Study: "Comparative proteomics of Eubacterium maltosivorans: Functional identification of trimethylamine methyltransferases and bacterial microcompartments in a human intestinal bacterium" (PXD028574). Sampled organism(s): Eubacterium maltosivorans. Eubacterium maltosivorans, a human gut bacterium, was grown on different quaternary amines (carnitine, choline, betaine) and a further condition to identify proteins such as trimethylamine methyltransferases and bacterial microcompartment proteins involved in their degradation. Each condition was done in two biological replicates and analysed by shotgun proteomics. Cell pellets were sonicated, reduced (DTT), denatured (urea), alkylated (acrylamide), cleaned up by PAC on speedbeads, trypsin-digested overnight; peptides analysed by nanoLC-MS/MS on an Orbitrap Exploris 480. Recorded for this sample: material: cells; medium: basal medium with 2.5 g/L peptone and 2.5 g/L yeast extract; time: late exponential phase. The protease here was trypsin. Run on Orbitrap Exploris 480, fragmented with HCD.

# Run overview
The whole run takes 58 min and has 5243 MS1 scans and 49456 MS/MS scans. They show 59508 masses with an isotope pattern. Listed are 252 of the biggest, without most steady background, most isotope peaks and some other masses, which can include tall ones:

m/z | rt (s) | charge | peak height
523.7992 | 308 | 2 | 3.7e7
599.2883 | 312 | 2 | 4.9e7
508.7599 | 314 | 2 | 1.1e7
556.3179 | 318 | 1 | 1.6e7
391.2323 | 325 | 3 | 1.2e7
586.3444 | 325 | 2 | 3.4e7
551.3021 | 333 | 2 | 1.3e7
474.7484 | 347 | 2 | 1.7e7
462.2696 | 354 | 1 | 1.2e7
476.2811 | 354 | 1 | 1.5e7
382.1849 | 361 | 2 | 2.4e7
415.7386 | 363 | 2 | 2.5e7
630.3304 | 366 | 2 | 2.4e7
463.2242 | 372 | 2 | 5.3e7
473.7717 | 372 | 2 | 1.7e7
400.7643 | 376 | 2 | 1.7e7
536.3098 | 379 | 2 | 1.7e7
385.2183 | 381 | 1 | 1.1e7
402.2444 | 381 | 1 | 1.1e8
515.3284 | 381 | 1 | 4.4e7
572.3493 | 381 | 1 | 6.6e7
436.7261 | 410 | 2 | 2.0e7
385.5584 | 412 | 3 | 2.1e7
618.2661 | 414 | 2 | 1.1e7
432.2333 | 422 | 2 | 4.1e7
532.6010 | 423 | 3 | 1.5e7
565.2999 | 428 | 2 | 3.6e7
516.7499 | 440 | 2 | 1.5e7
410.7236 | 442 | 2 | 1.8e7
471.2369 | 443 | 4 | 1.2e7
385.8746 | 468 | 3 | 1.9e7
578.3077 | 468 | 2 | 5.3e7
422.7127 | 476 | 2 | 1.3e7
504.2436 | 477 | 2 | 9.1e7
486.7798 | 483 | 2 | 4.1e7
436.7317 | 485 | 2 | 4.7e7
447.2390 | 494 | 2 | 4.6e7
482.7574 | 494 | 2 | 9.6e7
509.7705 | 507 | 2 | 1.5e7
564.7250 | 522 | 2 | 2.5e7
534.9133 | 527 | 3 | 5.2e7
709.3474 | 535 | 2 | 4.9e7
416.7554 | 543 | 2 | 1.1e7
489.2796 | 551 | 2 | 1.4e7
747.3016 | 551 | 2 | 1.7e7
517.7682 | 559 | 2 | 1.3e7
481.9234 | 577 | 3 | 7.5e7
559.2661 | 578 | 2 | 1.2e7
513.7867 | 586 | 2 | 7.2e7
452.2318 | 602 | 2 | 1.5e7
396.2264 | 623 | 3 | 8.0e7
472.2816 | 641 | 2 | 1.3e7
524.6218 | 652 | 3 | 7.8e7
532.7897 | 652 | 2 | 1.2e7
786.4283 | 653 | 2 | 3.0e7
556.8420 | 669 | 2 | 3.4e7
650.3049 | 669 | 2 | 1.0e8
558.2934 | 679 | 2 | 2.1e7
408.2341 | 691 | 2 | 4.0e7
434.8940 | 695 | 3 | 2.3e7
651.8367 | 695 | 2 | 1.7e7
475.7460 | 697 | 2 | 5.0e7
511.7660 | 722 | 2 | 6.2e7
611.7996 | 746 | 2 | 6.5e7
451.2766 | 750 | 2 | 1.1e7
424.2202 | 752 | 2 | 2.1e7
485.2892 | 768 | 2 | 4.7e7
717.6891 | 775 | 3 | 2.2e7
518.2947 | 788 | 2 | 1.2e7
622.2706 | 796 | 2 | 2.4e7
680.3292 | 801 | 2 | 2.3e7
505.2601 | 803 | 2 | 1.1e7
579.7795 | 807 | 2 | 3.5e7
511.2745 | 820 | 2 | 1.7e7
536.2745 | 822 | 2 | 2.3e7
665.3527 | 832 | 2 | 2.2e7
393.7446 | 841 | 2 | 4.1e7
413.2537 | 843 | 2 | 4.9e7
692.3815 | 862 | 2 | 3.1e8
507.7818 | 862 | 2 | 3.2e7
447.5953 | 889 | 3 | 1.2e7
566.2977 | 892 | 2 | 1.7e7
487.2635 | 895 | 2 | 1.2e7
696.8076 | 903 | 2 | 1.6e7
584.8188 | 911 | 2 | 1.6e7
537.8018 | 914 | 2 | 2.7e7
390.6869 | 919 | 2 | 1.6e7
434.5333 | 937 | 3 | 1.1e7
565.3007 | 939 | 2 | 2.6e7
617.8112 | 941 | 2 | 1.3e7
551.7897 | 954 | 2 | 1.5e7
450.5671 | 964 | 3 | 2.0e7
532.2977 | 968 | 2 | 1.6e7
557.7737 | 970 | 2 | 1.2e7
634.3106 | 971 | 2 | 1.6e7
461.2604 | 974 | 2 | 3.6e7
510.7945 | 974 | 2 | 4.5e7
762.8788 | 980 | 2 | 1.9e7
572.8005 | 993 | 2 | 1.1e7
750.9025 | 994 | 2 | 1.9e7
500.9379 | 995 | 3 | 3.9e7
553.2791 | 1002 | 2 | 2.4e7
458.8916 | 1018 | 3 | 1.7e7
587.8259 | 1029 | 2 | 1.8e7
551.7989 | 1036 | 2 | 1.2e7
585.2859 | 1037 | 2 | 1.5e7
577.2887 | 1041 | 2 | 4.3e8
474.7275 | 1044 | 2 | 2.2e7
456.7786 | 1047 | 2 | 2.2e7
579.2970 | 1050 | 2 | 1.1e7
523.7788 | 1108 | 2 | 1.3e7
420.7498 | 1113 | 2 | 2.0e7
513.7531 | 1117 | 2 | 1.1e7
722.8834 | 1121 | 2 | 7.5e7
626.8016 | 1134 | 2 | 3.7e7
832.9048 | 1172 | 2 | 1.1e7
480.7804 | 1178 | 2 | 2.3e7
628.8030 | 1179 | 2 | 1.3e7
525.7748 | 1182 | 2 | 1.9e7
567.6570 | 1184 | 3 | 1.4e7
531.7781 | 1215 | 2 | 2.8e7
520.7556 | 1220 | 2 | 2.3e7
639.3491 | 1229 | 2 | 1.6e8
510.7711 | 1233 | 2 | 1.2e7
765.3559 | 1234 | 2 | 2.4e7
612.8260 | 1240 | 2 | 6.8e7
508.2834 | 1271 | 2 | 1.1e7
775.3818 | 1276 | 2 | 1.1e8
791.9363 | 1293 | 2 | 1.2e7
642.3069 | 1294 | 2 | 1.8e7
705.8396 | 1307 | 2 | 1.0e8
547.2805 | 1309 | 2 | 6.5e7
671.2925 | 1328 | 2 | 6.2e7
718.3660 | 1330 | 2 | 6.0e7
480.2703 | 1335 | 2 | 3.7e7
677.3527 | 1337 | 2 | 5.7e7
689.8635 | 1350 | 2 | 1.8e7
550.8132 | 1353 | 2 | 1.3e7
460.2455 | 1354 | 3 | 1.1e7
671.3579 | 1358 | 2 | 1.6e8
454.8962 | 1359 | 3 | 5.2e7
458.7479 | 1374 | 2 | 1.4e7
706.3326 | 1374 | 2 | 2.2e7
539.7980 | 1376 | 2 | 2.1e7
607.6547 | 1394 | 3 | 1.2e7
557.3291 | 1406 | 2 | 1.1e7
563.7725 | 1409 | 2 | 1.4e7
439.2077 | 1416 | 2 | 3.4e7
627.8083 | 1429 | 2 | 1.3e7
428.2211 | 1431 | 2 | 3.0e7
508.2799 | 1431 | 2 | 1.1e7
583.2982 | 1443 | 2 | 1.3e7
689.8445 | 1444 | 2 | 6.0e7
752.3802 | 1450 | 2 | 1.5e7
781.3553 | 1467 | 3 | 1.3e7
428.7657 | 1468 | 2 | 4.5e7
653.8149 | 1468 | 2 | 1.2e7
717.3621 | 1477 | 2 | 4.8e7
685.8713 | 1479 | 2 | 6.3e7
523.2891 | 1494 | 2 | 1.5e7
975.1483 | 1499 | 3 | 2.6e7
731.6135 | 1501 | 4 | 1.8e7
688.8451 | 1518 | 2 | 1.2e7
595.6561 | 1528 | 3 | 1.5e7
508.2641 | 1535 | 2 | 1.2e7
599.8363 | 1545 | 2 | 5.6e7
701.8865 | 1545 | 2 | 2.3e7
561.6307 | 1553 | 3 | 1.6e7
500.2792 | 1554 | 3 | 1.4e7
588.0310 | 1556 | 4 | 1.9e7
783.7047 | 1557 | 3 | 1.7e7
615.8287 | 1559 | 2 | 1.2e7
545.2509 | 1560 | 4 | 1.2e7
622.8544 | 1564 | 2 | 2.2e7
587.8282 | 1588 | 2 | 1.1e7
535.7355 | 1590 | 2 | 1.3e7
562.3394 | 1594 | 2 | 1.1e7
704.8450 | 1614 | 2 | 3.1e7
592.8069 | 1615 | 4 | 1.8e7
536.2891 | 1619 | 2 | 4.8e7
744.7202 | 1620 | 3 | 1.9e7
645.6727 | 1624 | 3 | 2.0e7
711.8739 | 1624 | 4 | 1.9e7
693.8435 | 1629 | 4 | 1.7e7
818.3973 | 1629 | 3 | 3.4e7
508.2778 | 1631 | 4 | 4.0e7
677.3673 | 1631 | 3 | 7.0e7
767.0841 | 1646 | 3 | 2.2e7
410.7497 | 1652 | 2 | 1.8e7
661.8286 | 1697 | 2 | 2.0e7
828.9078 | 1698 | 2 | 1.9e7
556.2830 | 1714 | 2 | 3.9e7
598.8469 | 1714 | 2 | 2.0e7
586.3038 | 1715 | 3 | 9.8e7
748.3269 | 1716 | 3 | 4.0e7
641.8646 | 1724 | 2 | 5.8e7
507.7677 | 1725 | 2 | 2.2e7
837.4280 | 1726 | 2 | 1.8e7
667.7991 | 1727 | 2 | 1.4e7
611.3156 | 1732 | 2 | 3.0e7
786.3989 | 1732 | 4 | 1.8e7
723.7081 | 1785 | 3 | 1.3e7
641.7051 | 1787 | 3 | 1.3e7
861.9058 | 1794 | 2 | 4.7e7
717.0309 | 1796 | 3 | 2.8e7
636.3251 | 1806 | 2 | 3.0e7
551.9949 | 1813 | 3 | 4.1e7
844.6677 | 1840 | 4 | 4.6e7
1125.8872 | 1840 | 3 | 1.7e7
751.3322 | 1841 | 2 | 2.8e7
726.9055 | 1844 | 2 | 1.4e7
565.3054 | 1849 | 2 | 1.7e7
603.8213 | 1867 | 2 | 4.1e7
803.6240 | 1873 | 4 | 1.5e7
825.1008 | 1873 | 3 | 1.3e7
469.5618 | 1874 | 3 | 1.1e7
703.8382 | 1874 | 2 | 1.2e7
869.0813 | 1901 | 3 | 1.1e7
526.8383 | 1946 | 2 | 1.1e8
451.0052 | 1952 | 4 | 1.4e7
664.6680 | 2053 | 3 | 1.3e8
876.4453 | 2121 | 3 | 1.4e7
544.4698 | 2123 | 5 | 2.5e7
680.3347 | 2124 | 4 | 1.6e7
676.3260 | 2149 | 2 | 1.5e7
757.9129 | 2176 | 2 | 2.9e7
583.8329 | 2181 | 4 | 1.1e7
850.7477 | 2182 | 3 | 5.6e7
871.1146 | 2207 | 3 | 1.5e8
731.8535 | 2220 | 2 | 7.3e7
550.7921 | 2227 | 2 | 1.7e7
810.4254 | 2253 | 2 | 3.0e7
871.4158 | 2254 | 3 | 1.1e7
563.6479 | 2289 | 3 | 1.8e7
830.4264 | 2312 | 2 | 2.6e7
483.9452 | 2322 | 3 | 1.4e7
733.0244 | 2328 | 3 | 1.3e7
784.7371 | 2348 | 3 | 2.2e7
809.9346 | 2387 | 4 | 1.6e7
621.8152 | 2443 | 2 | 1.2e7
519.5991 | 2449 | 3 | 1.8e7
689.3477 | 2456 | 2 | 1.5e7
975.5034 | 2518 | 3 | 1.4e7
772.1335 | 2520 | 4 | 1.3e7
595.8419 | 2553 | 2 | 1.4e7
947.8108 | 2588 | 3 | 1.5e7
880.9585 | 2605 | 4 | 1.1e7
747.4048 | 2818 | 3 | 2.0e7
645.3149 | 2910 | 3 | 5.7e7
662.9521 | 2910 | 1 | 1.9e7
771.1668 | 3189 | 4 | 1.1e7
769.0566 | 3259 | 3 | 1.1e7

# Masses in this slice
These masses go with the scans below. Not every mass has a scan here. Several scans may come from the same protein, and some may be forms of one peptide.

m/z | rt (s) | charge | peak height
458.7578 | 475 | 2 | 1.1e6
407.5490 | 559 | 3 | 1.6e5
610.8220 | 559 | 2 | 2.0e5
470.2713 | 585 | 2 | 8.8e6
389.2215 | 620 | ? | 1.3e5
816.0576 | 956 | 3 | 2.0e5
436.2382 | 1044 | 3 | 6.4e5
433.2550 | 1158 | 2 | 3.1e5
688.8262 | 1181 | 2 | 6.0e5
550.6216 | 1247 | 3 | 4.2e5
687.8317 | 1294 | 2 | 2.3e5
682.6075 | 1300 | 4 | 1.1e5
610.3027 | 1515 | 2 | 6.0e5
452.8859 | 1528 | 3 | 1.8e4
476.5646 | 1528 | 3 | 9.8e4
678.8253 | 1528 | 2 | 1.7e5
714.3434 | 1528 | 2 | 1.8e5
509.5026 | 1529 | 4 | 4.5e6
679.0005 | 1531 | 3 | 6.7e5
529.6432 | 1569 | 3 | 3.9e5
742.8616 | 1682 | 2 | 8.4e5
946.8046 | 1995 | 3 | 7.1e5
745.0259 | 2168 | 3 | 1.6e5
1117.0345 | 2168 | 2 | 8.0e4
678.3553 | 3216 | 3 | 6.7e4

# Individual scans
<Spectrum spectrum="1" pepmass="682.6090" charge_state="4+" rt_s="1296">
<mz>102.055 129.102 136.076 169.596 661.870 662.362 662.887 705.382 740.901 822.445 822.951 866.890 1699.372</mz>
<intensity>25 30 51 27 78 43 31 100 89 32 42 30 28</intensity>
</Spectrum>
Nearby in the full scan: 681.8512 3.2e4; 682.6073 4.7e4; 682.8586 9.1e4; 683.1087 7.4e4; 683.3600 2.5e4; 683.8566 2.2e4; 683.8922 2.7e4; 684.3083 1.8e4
Annotated peaks: 661.87 y11^2 | 705.38 y12^2 +S | 740.90 y13^2 +A | 822.45 y14^2 +Y | 102.06 immonium E | 136.08 immonium Y | 822.95 y14^2 isotope
Possible identities: {"IDVKPVSSEEYASPTPRPHYSVLR": 0.60, "anything else": 0.40}
Protein: dTDP-4-dehydrorhamnose reductase (rfbD, A0A4P9C9X3), if the peptide is right

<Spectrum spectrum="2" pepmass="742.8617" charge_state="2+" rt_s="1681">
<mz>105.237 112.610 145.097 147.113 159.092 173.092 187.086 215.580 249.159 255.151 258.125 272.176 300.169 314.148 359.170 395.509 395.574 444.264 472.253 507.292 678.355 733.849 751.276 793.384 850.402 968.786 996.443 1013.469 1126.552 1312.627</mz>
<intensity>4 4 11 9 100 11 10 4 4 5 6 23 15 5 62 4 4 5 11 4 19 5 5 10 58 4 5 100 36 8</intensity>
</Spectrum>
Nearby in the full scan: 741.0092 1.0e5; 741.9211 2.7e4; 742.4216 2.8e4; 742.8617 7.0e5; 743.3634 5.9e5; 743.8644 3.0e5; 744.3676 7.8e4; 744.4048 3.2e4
Annotated peaks: 147.11 y1 +K | 507.29 y4 +NFV | 678.36 y6 +GN | 793.38 y7 +D | 850.40 y8 +G | 1013.47 y9 +Y | 1126.55 y10 +L | 1312.63 y11 +W | 173.09 b2 +TA | 359.17 b3 +W | 472.25 b4 +L | 996.44 y9-NH3 | 145.10 a2 | 733.85 prec-H2O^2 | 258.13 internal AW | 272.18 internal WL-CO | 300.17 internal WL | 159.09 immonium W
Possible identities: {"TAWLYGDGNNFVK": 0.99}
Protein: dTDP-4-dehydrorhamnose reductase (rfbD, A0A4P9C9X3)

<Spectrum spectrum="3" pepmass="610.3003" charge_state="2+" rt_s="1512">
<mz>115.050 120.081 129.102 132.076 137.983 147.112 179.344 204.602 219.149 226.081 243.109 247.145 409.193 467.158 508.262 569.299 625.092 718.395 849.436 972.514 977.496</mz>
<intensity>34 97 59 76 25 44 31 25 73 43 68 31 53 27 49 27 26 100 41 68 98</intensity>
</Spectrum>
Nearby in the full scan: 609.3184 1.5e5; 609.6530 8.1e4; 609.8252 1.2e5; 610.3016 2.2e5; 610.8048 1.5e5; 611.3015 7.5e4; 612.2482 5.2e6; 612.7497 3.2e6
Annotated peaks: 147.11 y1 +K | 409.19 y3 +MM | 508.26 y4 +V | 718.40 y6 +PL | 849.44 y7 +M | 977.50 y9 +GA | 243.11 b2 +NQ | 129.10 y1-H2O | 226.08 b2-NH3
Possible identities: {"NQGAMPLVMMK": 0.99}
Protein: Amino acid-binding protein (CPZ25_004275, A0A4P9C5E1)

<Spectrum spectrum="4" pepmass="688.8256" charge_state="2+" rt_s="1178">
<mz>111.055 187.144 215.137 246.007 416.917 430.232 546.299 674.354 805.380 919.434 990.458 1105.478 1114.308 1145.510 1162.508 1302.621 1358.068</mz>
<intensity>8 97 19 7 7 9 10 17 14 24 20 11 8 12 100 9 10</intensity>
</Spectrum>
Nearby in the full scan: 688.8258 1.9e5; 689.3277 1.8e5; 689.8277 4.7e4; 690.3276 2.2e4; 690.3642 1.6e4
Annotated peaks: 805.38 y6 | 919.43 y7 +N | 990.46 y8 +A | 1105.48 y9 +D | 1162.51 y10 +G | 215.14 b2 +TL | 187.14 a2
Possible identities: {"TLGDANMQELER": 0.99}
Protein: Protein translocase subunit SecA (secA, A0A4P9CCC2)

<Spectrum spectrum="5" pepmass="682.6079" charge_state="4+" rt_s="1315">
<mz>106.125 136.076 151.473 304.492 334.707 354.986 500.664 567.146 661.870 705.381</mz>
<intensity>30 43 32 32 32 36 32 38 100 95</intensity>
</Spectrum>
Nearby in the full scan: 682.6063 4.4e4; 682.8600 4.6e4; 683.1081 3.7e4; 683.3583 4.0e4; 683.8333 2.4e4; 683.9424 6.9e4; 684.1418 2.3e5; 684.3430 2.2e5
Annotated peaks: 661.87 y11^2 | 705.38 y12^2 +S | 136.08 immonium Y
Possible identities: {"IDVKPVSSEEYASPTPRPHYSVLR": 0.60, "anything else": 0.40}
Protein: dTDP-4-dehydrorhamnose reductase (rfbD, A0A4P9C9X3), if the peptide is right

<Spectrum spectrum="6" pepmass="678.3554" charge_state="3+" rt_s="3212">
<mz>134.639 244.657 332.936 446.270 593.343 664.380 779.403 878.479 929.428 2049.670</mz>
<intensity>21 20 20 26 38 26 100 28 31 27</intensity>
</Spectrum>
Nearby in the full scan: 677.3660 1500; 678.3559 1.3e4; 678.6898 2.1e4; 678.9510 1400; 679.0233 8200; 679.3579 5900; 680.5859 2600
Annotated peaks: 446.27 y4 | 593.34 y5 +F | 664.38 y6 +A | 779.40 y7 +D | 878.48 y8 +V | 929.43 b9
Possible identities: {"LANGETLDDILVDAFATVR": 0.90}
Protein: Protein translocase subunit SecA (secA, A0A4P9CCC2)

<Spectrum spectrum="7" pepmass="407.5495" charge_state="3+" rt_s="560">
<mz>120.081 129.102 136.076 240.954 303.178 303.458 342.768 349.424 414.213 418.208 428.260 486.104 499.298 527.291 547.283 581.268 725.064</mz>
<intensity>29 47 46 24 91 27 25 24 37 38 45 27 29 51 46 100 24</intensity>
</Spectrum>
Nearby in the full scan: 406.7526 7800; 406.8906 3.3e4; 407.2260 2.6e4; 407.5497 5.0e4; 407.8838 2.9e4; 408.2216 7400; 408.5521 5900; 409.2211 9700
Annotated peaks: 303.18 y2 +QR | 418.21 y3 +D | 581.27 y4 +Y | 414.21 b3 +QRE | 527.29 b4 +I | 499.30 a4 | 136.08 immonium Y
Possible identities: {"QREIIYDQR": 0.99}
Protein: Protein translocase subunit SecA (secA, A0A4P9CCC2)

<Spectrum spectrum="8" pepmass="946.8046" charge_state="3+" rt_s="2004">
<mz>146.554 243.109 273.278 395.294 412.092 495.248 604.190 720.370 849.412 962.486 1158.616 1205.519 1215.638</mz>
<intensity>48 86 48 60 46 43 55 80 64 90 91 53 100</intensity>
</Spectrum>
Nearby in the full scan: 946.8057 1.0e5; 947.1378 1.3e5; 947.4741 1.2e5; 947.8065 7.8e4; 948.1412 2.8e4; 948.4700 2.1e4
Annotated peaks: 720.37 y6 | 849.41 y7 +E | 1158.62 y10 +PVI | 1215.64 y11 +G | 243.11 b3 +GNA
Possible identities: {"GNAIGMSSVVTTETFQGPVIETQC[Propionamide]IGK": 0.35, "anything else": 0.65}
Protein: Dihydrodipicolinate reductase (CPZ25_000470, A0A4P9C3A1), if the peptide is right

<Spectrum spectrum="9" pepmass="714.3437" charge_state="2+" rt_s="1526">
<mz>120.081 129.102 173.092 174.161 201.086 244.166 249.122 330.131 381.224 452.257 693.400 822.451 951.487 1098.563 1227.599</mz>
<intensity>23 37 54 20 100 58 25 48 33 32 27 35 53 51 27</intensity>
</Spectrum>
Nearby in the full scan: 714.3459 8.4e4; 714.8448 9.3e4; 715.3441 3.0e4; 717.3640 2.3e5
Annotated peaks: 244.17 y2 +PK | 381.22 y3 +H | 452.26 y4 +A | 693.40 y6 +QI | 822.45 y7 +E | 951.49 y8 +E | 1098.56 y9 +F | 1227.60 y10 +E | 201.09 b2 +AE | 330.13 b3 +E | 129.10 y1-H2O | 173.09 a2 | 120.08 immonium F
Possible identities: {"AEEFEEQIAHPK": 0.99}
Protein: Dihydrodipicolinate reductase (CPZ25_000470, A0A4P9C3A1)

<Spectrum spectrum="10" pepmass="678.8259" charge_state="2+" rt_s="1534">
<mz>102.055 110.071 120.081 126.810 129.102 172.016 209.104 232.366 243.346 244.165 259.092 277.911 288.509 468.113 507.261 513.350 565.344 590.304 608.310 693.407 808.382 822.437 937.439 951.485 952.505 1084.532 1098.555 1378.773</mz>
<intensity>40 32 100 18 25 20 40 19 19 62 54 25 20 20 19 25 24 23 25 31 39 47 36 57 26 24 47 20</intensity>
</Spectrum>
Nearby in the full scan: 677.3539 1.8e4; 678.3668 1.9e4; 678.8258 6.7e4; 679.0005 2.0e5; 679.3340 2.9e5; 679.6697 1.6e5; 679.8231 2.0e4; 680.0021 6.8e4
Compared with scan 9, this peptide measures about 71.04 Da lighter. The two peak together, so the shorter may have broken off the longer in the ion source. Recurring here: that scan's y2, y6, y7, y8 and y9. Shifted by that mass: scan 9's b3 to 259.09 (b2 here).
Annotated peaks: 244.17 y2 +PK | 565.34 y5 +IAH | 693.41 y6 +Q | 822.44 y7 +E | 951.49 y8 +E | 1098.56 y9 +F | 259.09 b2 +EE | 129.10 y1-H2O | 102.06 a1 | 209.10 internal AH | 110.07 immonium H | 120.08 immonium F
Possible identities: {"EEFEEQIAHPK": 0.99}
Protein: Dihydrodipicolinate reductase (CPZ25_000470, A0A4P9C3A1)

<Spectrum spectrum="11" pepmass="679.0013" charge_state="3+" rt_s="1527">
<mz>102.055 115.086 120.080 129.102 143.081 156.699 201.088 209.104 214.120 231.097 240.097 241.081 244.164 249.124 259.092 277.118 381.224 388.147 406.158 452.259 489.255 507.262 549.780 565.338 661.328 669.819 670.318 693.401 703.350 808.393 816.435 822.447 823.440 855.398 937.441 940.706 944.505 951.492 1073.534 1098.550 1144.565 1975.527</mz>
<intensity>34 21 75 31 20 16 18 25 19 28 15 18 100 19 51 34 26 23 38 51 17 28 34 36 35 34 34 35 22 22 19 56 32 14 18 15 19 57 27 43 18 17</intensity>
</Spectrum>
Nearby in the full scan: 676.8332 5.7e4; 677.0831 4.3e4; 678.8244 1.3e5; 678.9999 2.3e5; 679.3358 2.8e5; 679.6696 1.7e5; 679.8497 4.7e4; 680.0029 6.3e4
Relative to scan 9, this peptide measures about 607.31 Da heavier. Shared peaks include scan 9's y2, y3, y4, y6, y7, y8 and y9. Shifted by that mass: scan 9's b2 to 808.39 (b9 here), b3 to 937.44 (b10 here).
Annotated peaks: 244.16 y2 +PK | 381.22 y3 +H | 452.26 y4 +A | 565.34 y5 +I | 693.40 y6 +Q | 822.45 y7 +E | 951.49 y8 +E | 1098.55 y9 +F | 549.78 y9^2 | 209.10 b2 +AH | 507.26 b6 | 808.39 b9 +TAE | 937.44 b10 +E | 129.10 y1-H2O | 669.82 y11-H2O^2 | 670.32 y11-NH3^2 | 489.26 b6-H2O | 661.33 b8-H2O | 201.09 internal AE | 231.10 internal EE-CO | 241.08 internal EE-H2O | 249.12 internal EF-CO | 259.09 internal EE | 277.12 internal EF | 388.15 internal EEF-H2O | 406.16 internal EEF | 102.06 immonium E | 120.08 immonium F
Possible identities: {"AHGAGLTAEEFEEQIAHPK": 0.99}
Protein: Dihydrodipicolinate reductase (CPZ25_000470, A0A4P9C3A1)

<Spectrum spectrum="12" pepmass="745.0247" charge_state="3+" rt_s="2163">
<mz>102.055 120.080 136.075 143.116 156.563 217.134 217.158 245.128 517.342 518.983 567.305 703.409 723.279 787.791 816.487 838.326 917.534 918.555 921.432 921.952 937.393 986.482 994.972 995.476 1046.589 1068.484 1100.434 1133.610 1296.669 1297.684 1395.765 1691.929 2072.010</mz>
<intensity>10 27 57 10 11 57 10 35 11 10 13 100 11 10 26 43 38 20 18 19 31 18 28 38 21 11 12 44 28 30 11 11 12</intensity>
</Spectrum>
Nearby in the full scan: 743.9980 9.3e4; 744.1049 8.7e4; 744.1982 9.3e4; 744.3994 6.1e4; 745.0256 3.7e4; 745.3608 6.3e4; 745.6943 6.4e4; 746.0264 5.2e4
Annotated peaks: 517.34 y4 | 703.41 y6 +GE | 816.49 y7 +L | 917.53 y8 +T | 1046.59 y9 +E | 1133.61 y10 +S | 567.31 y10^2 | 1296.67 y11 +Y | 1395.77 y12 +V | 921.43 y16^2 | 994.97 y17^2 +F | 245.13 b2 +PF | 838.33 b7 | 937.39 b8 +V | 217.13 a2 | 102.06 immonium E | 120.08 immonium F | 136.08 immonium Y | 995.48 y17^2 isotope
Possible identities: {"PFFSDEDVYSETLGETIKR": 0.99}
Protein: Dihydrodipicolinate reductase (CPZ25_000470, A0A4P9C3A1)

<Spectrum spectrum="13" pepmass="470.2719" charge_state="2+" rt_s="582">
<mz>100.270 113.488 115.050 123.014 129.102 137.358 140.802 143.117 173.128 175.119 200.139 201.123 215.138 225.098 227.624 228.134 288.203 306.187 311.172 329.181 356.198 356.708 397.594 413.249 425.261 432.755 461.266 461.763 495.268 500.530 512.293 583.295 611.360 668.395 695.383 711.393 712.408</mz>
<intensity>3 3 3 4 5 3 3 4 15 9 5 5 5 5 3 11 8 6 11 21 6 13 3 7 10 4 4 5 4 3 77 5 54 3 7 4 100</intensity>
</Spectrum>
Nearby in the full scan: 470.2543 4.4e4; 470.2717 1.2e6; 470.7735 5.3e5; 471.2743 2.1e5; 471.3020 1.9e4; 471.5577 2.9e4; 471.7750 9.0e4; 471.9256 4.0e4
Annotated peaks: no assignments
Possible identities: none found

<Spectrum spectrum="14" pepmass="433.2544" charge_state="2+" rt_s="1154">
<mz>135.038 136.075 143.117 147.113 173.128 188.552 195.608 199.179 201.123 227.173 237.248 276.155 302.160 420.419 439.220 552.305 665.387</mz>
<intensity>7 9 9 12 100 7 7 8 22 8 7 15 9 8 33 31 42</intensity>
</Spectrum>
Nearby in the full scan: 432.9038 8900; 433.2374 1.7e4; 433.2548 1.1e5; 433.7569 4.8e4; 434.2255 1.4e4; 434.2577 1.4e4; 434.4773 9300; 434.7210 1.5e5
Annotated peaks: 147.11 y1 +K | 276.16 y2 +E | 439.22 y3 +Y | 552.31 y4 +L | 665.39 y5 +L | 201.12 b2 +SI | 173.13 a2 | 199.18 internal IL-CO | 227.17 internal IL | 136.08 immonium Y
Possible identities: {"SILLYEK": 0.99}
Protein: F420-0--gamma-glutamyl ligase (CPZ25_014075, A0A4P9CC25)

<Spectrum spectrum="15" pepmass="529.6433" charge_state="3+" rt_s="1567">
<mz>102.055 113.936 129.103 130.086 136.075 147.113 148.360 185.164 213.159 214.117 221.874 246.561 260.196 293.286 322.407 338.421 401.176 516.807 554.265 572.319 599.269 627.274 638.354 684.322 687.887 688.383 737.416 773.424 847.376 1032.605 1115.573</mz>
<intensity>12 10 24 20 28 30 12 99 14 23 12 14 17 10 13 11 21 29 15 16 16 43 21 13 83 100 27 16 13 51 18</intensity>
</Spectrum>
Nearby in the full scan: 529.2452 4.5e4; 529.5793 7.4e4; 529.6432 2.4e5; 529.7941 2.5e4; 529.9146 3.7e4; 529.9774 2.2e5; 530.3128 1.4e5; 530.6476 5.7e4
Annotated peaks: 147.11 y1 +K | 260.20 y2 +L | 1032.61 y9 | 516.81 y9^2 | 638.35 y11^2 +NE | 687.89 y12^2 +V | 737.42 y13^2 +V | 213.16 b2 +LV | 129.10 y1-H2O | 130.09 y1-NH3 | 572.32 y10-H2O^2 | 185.16 a2 | 214.12 internal VN | 102.06 immonium E | 136.08 immonium Y | 688.38 y12^2 isotope
Possible identities: {"LVVNEPYKAAELLK": 0.90}
Protein: Amino acid-binding protein (CPZ25_004275, A0A4P9C5E1)

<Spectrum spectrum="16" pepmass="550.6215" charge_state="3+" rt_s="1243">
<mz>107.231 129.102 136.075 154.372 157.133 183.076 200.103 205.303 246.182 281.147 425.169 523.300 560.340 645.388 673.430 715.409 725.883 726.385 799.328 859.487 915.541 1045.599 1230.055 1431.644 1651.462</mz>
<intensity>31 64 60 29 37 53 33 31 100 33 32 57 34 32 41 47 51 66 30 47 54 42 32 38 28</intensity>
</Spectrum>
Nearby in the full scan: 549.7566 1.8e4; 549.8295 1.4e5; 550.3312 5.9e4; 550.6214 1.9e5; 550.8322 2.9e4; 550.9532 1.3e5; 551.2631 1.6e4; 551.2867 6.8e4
Annotated peaks: 246.18 y2 +VK | 560.34 y5 +AKD | 673.43 y6 +I | 859.49 y8 +DA | 1045.60 y10 +SV | 523.30 y10^2 | 725.88 y14^2 | 200.10 b2 +AQ | 129.10 y1-H2O | 183.08 b2-NH3 | 136.08 immonium Y | 726.39 y14^2 isotope
Possible identities: {"AQGNYASVDAIAKDVK": 0.90}
Protein: F420-0--gamma-glutamyl ligase (CPZ25_014075, A0A4P9CC25)

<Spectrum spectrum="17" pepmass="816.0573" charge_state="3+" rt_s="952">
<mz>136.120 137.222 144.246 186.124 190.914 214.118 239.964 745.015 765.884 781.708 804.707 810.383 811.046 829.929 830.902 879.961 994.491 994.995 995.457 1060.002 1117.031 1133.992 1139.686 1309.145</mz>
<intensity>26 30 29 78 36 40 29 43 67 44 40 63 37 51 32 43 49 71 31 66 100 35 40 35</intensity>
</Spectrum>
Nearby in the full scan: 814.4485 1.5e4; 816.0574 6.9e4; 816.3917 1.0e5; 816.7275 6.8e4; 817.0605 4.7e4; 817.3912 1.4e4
Annotated peaks: 765.88 y14^2 | 829.93 y15^2 +K | 994.49 y18^2 +DDV | 1060.00 y19^2 +M | 1117.03 y20^2 +N | 214.12 b2 +NV | 186.12 a2 | 810.38 prec-NH3^3 | 995.00 y18^2 isotope
Possible identities: {"NVNMDDVKTNESEIEGRPTAAR": 0.60, "anything else": 0.40}
Protein: Protein translocase subunit SecA (secA, A0A4P9CCC2), if the peptide is right

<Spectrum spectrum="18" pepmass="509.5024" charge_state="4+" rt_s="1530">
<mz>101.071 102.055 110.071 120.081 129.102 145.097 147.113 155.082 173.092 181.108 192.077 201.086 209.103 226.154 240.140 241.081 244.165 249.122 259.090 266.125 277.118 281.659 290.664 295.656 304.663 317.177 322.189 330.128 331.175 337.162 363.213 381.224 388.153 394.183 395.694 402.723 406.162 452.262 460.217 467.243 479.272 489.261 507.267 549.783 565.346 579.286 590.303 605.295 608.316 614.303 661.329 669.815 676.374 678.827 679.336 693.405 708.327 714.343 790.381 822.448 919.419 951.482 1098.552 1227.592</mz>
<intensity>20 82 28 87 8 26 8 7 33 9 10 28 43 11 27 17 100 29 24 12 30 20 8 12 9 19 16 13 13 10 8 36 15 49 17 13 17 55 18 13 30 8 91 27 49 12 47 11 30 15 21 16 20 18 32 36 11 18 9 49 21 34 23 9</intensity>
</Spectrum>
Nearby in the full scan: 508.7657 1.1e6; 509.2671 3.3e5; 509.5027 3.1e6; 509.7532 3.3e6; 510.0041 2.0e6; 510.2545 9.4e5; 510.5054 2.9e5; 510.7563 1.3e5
The same neutral mass as scan 11, in a different charge state and at about the same time. The peaks in common include that scan's y3, y4, y5, y6, y7, y8, y9 and y9^2.
Annotated peaks: 147.11 y1 +K | 244.17 y2 +P | 381.22 y3 +H | 452.26 y4 +A | 565.35 y5 +I | 693.41 y6 +Q | 822.45 y7 +E | 951.48 y8 +E | 1098.55 y9 +F | 549.78 y9^2 | 1227.59 y10 +E | 614.30 y10^2 | 678.83 y11^2 +E | 714.34 y12^2 +A | 209.10 b2 +AH | 266.13 b3 +G | 337.16 b4 +A | 394.18 b5 +G | 507.27 b6 +L | 608.32 b7 +T | 304.66 b7^2 | 129.10 y1-H2O | 226.15 y2-H2O | 363.21 y3-H2O | 676.37 y6-NH3 | 402.72 y7-H2O^2 | 467.24 y8-H2O^2 | 605.30 y10-H2O^2 | 669.82 y11-H2O^2 | 489.26 b6-H2O | 590.30 b7-H2O | 295.66 b7-H2O^2 | 331.18 b8-H2O^2 | 790.38 b9-H2O | 395.69 b9-H2O^2 | 919.42 b10-H2O | 460.22 b10-H2O^2 | 181.11 a2 | 479.27 a6 | 145.10 internal TA-CO | 155.08 internal TA-H2O | 173.09 internal TA | 201.09 internal AE | 249.12 internal EF-CO | 277.12 internal EF | 322.19 internal IAH | 330.13 internal AEE | 388.15 internal EEF-H2O | 406.16 internal EEF | 101.07 immonium Q | 102.06 immonium E | 110.07 immonium H | 120.08 immonium F
Possible identities: {"AHGAGLTAEEFEEQIAHPK": 0.99}
Protein: Dihydrodipicolinate reductase (CPZ25_000470, A0A4P9C3A1)

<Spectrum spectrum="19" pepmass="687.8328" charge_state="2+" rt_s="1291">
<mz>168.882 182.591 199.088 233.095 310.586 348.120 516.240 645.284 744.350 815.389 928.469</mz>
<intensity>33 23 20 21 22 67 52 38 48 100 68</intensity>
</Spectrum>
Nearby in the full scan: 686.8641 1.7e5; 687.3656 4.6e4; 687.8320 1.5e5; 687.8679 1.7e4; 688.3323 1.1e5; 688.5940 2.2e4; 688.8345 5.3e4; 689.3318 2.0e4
Annotated peaks: 516.24 y4 | 645.28 y5 +E | 744.35 y6 +V | 815.39 y7 +A | 928.47 y8 +L | 233.10 b2 +MT | 348.12 b3 +D
Possible identities: {"MTDVLAVEPEDR": 0.99}
Protein: Amino acid-binding protein (CPZ25_004275, A0A4P9C5E1)

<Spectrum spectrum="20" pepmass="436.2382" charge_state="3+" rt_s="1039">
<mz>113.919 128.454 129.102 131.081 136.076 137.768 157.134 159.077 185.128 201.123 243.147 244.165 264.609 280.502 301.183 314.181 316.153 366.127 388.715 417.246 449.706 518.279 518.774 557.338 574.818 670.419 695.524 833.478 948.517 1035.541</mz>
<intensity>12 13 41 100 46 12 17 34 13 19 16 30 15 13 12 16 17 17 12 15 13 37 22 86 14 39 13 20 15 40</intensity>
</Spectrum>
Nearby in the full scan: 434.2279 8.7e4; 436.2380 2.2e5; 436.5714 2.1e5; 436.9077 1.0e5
Annotated peaks: 244.17 y2 +PK | 557.34 y5 +ANK | 670.42 y6 +I | 833.48 y7 +Y | 417.25 y7^2 | 948.52 y8 +D | 1035.54 y9 +S | 518.28 y9^2 | 574.82 y10^2 +I | 159.08 b2 +SA | 129.10 y1-H2O | 131.08 a2 | 157.13 internal AI-CO | 185.13 internal AI | 201.12 internal IS | 314.18 internal ANK | 366.13 internal SDY | 136.08 immonium Y
Possible identities: {"SAISDYIANKPK": 0.99}
Protein: F420-0--gamma-glutamyl ligase (CPZ25_014075, A0A4P9CC25)

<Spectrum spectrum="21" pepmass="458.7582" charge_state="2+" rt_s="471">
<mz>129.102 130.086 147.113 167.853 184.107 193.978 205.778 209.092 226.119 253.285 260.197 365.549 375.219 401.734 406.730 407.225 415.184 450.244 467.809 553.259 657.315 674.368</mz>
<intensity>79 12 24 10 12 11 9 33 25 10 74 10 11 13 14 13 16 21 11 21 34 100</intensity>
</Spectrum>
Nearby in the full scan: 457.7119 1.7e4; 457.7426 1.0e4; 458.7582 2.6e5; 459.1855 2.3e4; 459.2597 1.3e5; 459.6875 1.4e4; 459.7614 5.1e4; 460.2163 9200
Annotated peaks: 147.11 y1 +K | 260.20 y2 +L | 375.22 y3 +D | 674.37 y6 +GLE | 401.73 y7^2 +K | 657.32 b6 | 129.10 y1-H2O | 130.09 y1-NH3 | 226.12 b2-NH3 | 450.24 prec-NH3^2
Possible identities: {"NKGLEDLK": 0.90}
Protein: dTDP-4-dehydrorhamnose reductase (rfbD, A0A4P9C9X3)

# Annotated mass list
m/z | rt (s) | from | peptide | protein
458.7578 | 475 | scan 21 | NKGLEDLK | rfbD
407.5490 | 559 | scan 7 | QREIIYDQR | secA
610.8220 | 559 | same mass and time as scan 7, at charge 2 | QREIIYDQR | secA
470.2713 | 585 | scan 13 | unknown | -
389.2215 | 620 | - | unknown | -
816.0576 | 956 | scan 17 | NVNMDDVKTNESEIEGRPTAAR (uncertain) | secA, if the peptide is right
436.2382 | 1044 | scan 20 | SAISDYIANKPK | F420-0--gamma-glutamyl ligase (A0A4P9CC25)
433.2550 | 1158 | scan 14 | SILLYEK | F420-0--gamma-glutamyl ligase (A0A4P9CC25)
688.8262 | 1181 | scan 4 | TLGDANMQELER | secA
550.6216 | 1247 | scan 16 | AQGNYASVDAIAKDVK | F420-0--gamma-glutamyl ligase (A0A4P9CC25)
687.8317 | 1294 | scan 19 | MTDVLAVEPEDR | Amino acid-binding protein (A0A4P9C5E1)
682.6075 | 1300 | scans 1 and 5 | IDVKPVSSEEYASPTPRPHYSVLR (uncertain) | rfbD, if the peptide is right
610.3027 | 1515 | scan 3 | NQGAMPLVMMK | Amino acid-binding protein (A0A4P9C5E1)
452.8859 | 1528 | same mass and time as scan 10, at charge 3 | EEFEEQIAHPK | Dihydrodipicolinate reductase (A0A4P9C3A1)
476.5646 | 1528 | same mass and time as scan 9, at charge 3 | AEEFEEQIAHPK | Dihydrodipicolinate reductase (A0A4P9C3A1)
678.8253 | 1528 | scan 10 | EEFEEQIAHPK | Dihydrodipicolinate reductase (A0A4P9C3A1)
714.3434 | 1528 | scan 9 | AEEFEEQIAHPK | Dihydrodipicolinate reductase (A0A4P9C3A1)
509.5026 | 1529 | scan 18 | AHGAGLTAEEFEEQIAHPK | Dihydrodipicolinate reductase (A0A4P9C3A1)
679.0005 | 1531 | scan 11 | AHGAGLTAEEFEEQIAHPK | Dihydrodipicolinate reductase (A0A4P9C3A1)
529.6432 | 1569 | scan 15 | LVVNEPYKAAELLK | Amino acid-binding protein (A0A4P9C5E1)
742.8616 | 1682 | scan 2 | TAWLYGDGNNFVK | rfbD
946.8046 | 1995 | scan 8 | GNAIGMSSVVTTETFQGPVIETQC[Propionamide]IGK (only a guess) | Dihydrodipicolinate reductase (A0A4P9C3A1), if the peptide is right
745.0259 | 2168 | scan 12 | PFFSDEDVYSETLGETIKR | Dihydrodipicolinate reductase (A0A4P9C3A1)
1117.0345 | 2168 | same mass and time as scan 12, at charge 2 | PFFSDEDVYSETLGETIKR | Dihydrodipicolinate reductase (A0A4P9C3A1)
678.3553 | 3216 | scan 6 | LANGETLDDILVDAFATVR | secA

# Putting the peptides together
- Scans 2 and 21: 2 peptides of dTDP-4-dehydrorhamnose reductase (rfbD, A0A4P9C9X3). These scans cover residues 154-166 and 259-266 of its 287 residues. Scans 1 and 5 may belong here too.
- Scans 3, 15 and 19: 3 peptides of Amino acid-binding protein (CPZ25_004275, A0A4P9C5E1). These scans cover residues 47-60, 68-79 and 107-117 of its 145 residues.
- Scans 4, 6 and 7: 3 peptides of Protein translocase subunit SecA (secA, A0A4P9CCC2). These scans cover residues 51-69, 621-629 and 717-728 of its 851 residues. Scan 17 may belong here too.
- Scans 9, 10, 11, 12 and 18: 4 peptides of Dihydrodipicolinate reductase (CPZ25_000470, A0A4P9C3A1). These scans cover residues 178-196 and 227-245 of its 347 residues. Scan 8 may belong here too.
- Scans 14, 16 and 20: 3 peptides of F420-0--gamma-glutamyl ligase (CPZ25_014075, A0A4P9CC25). These scans cover residues 58-73, 186-192 and 336-347 of its 397 residues.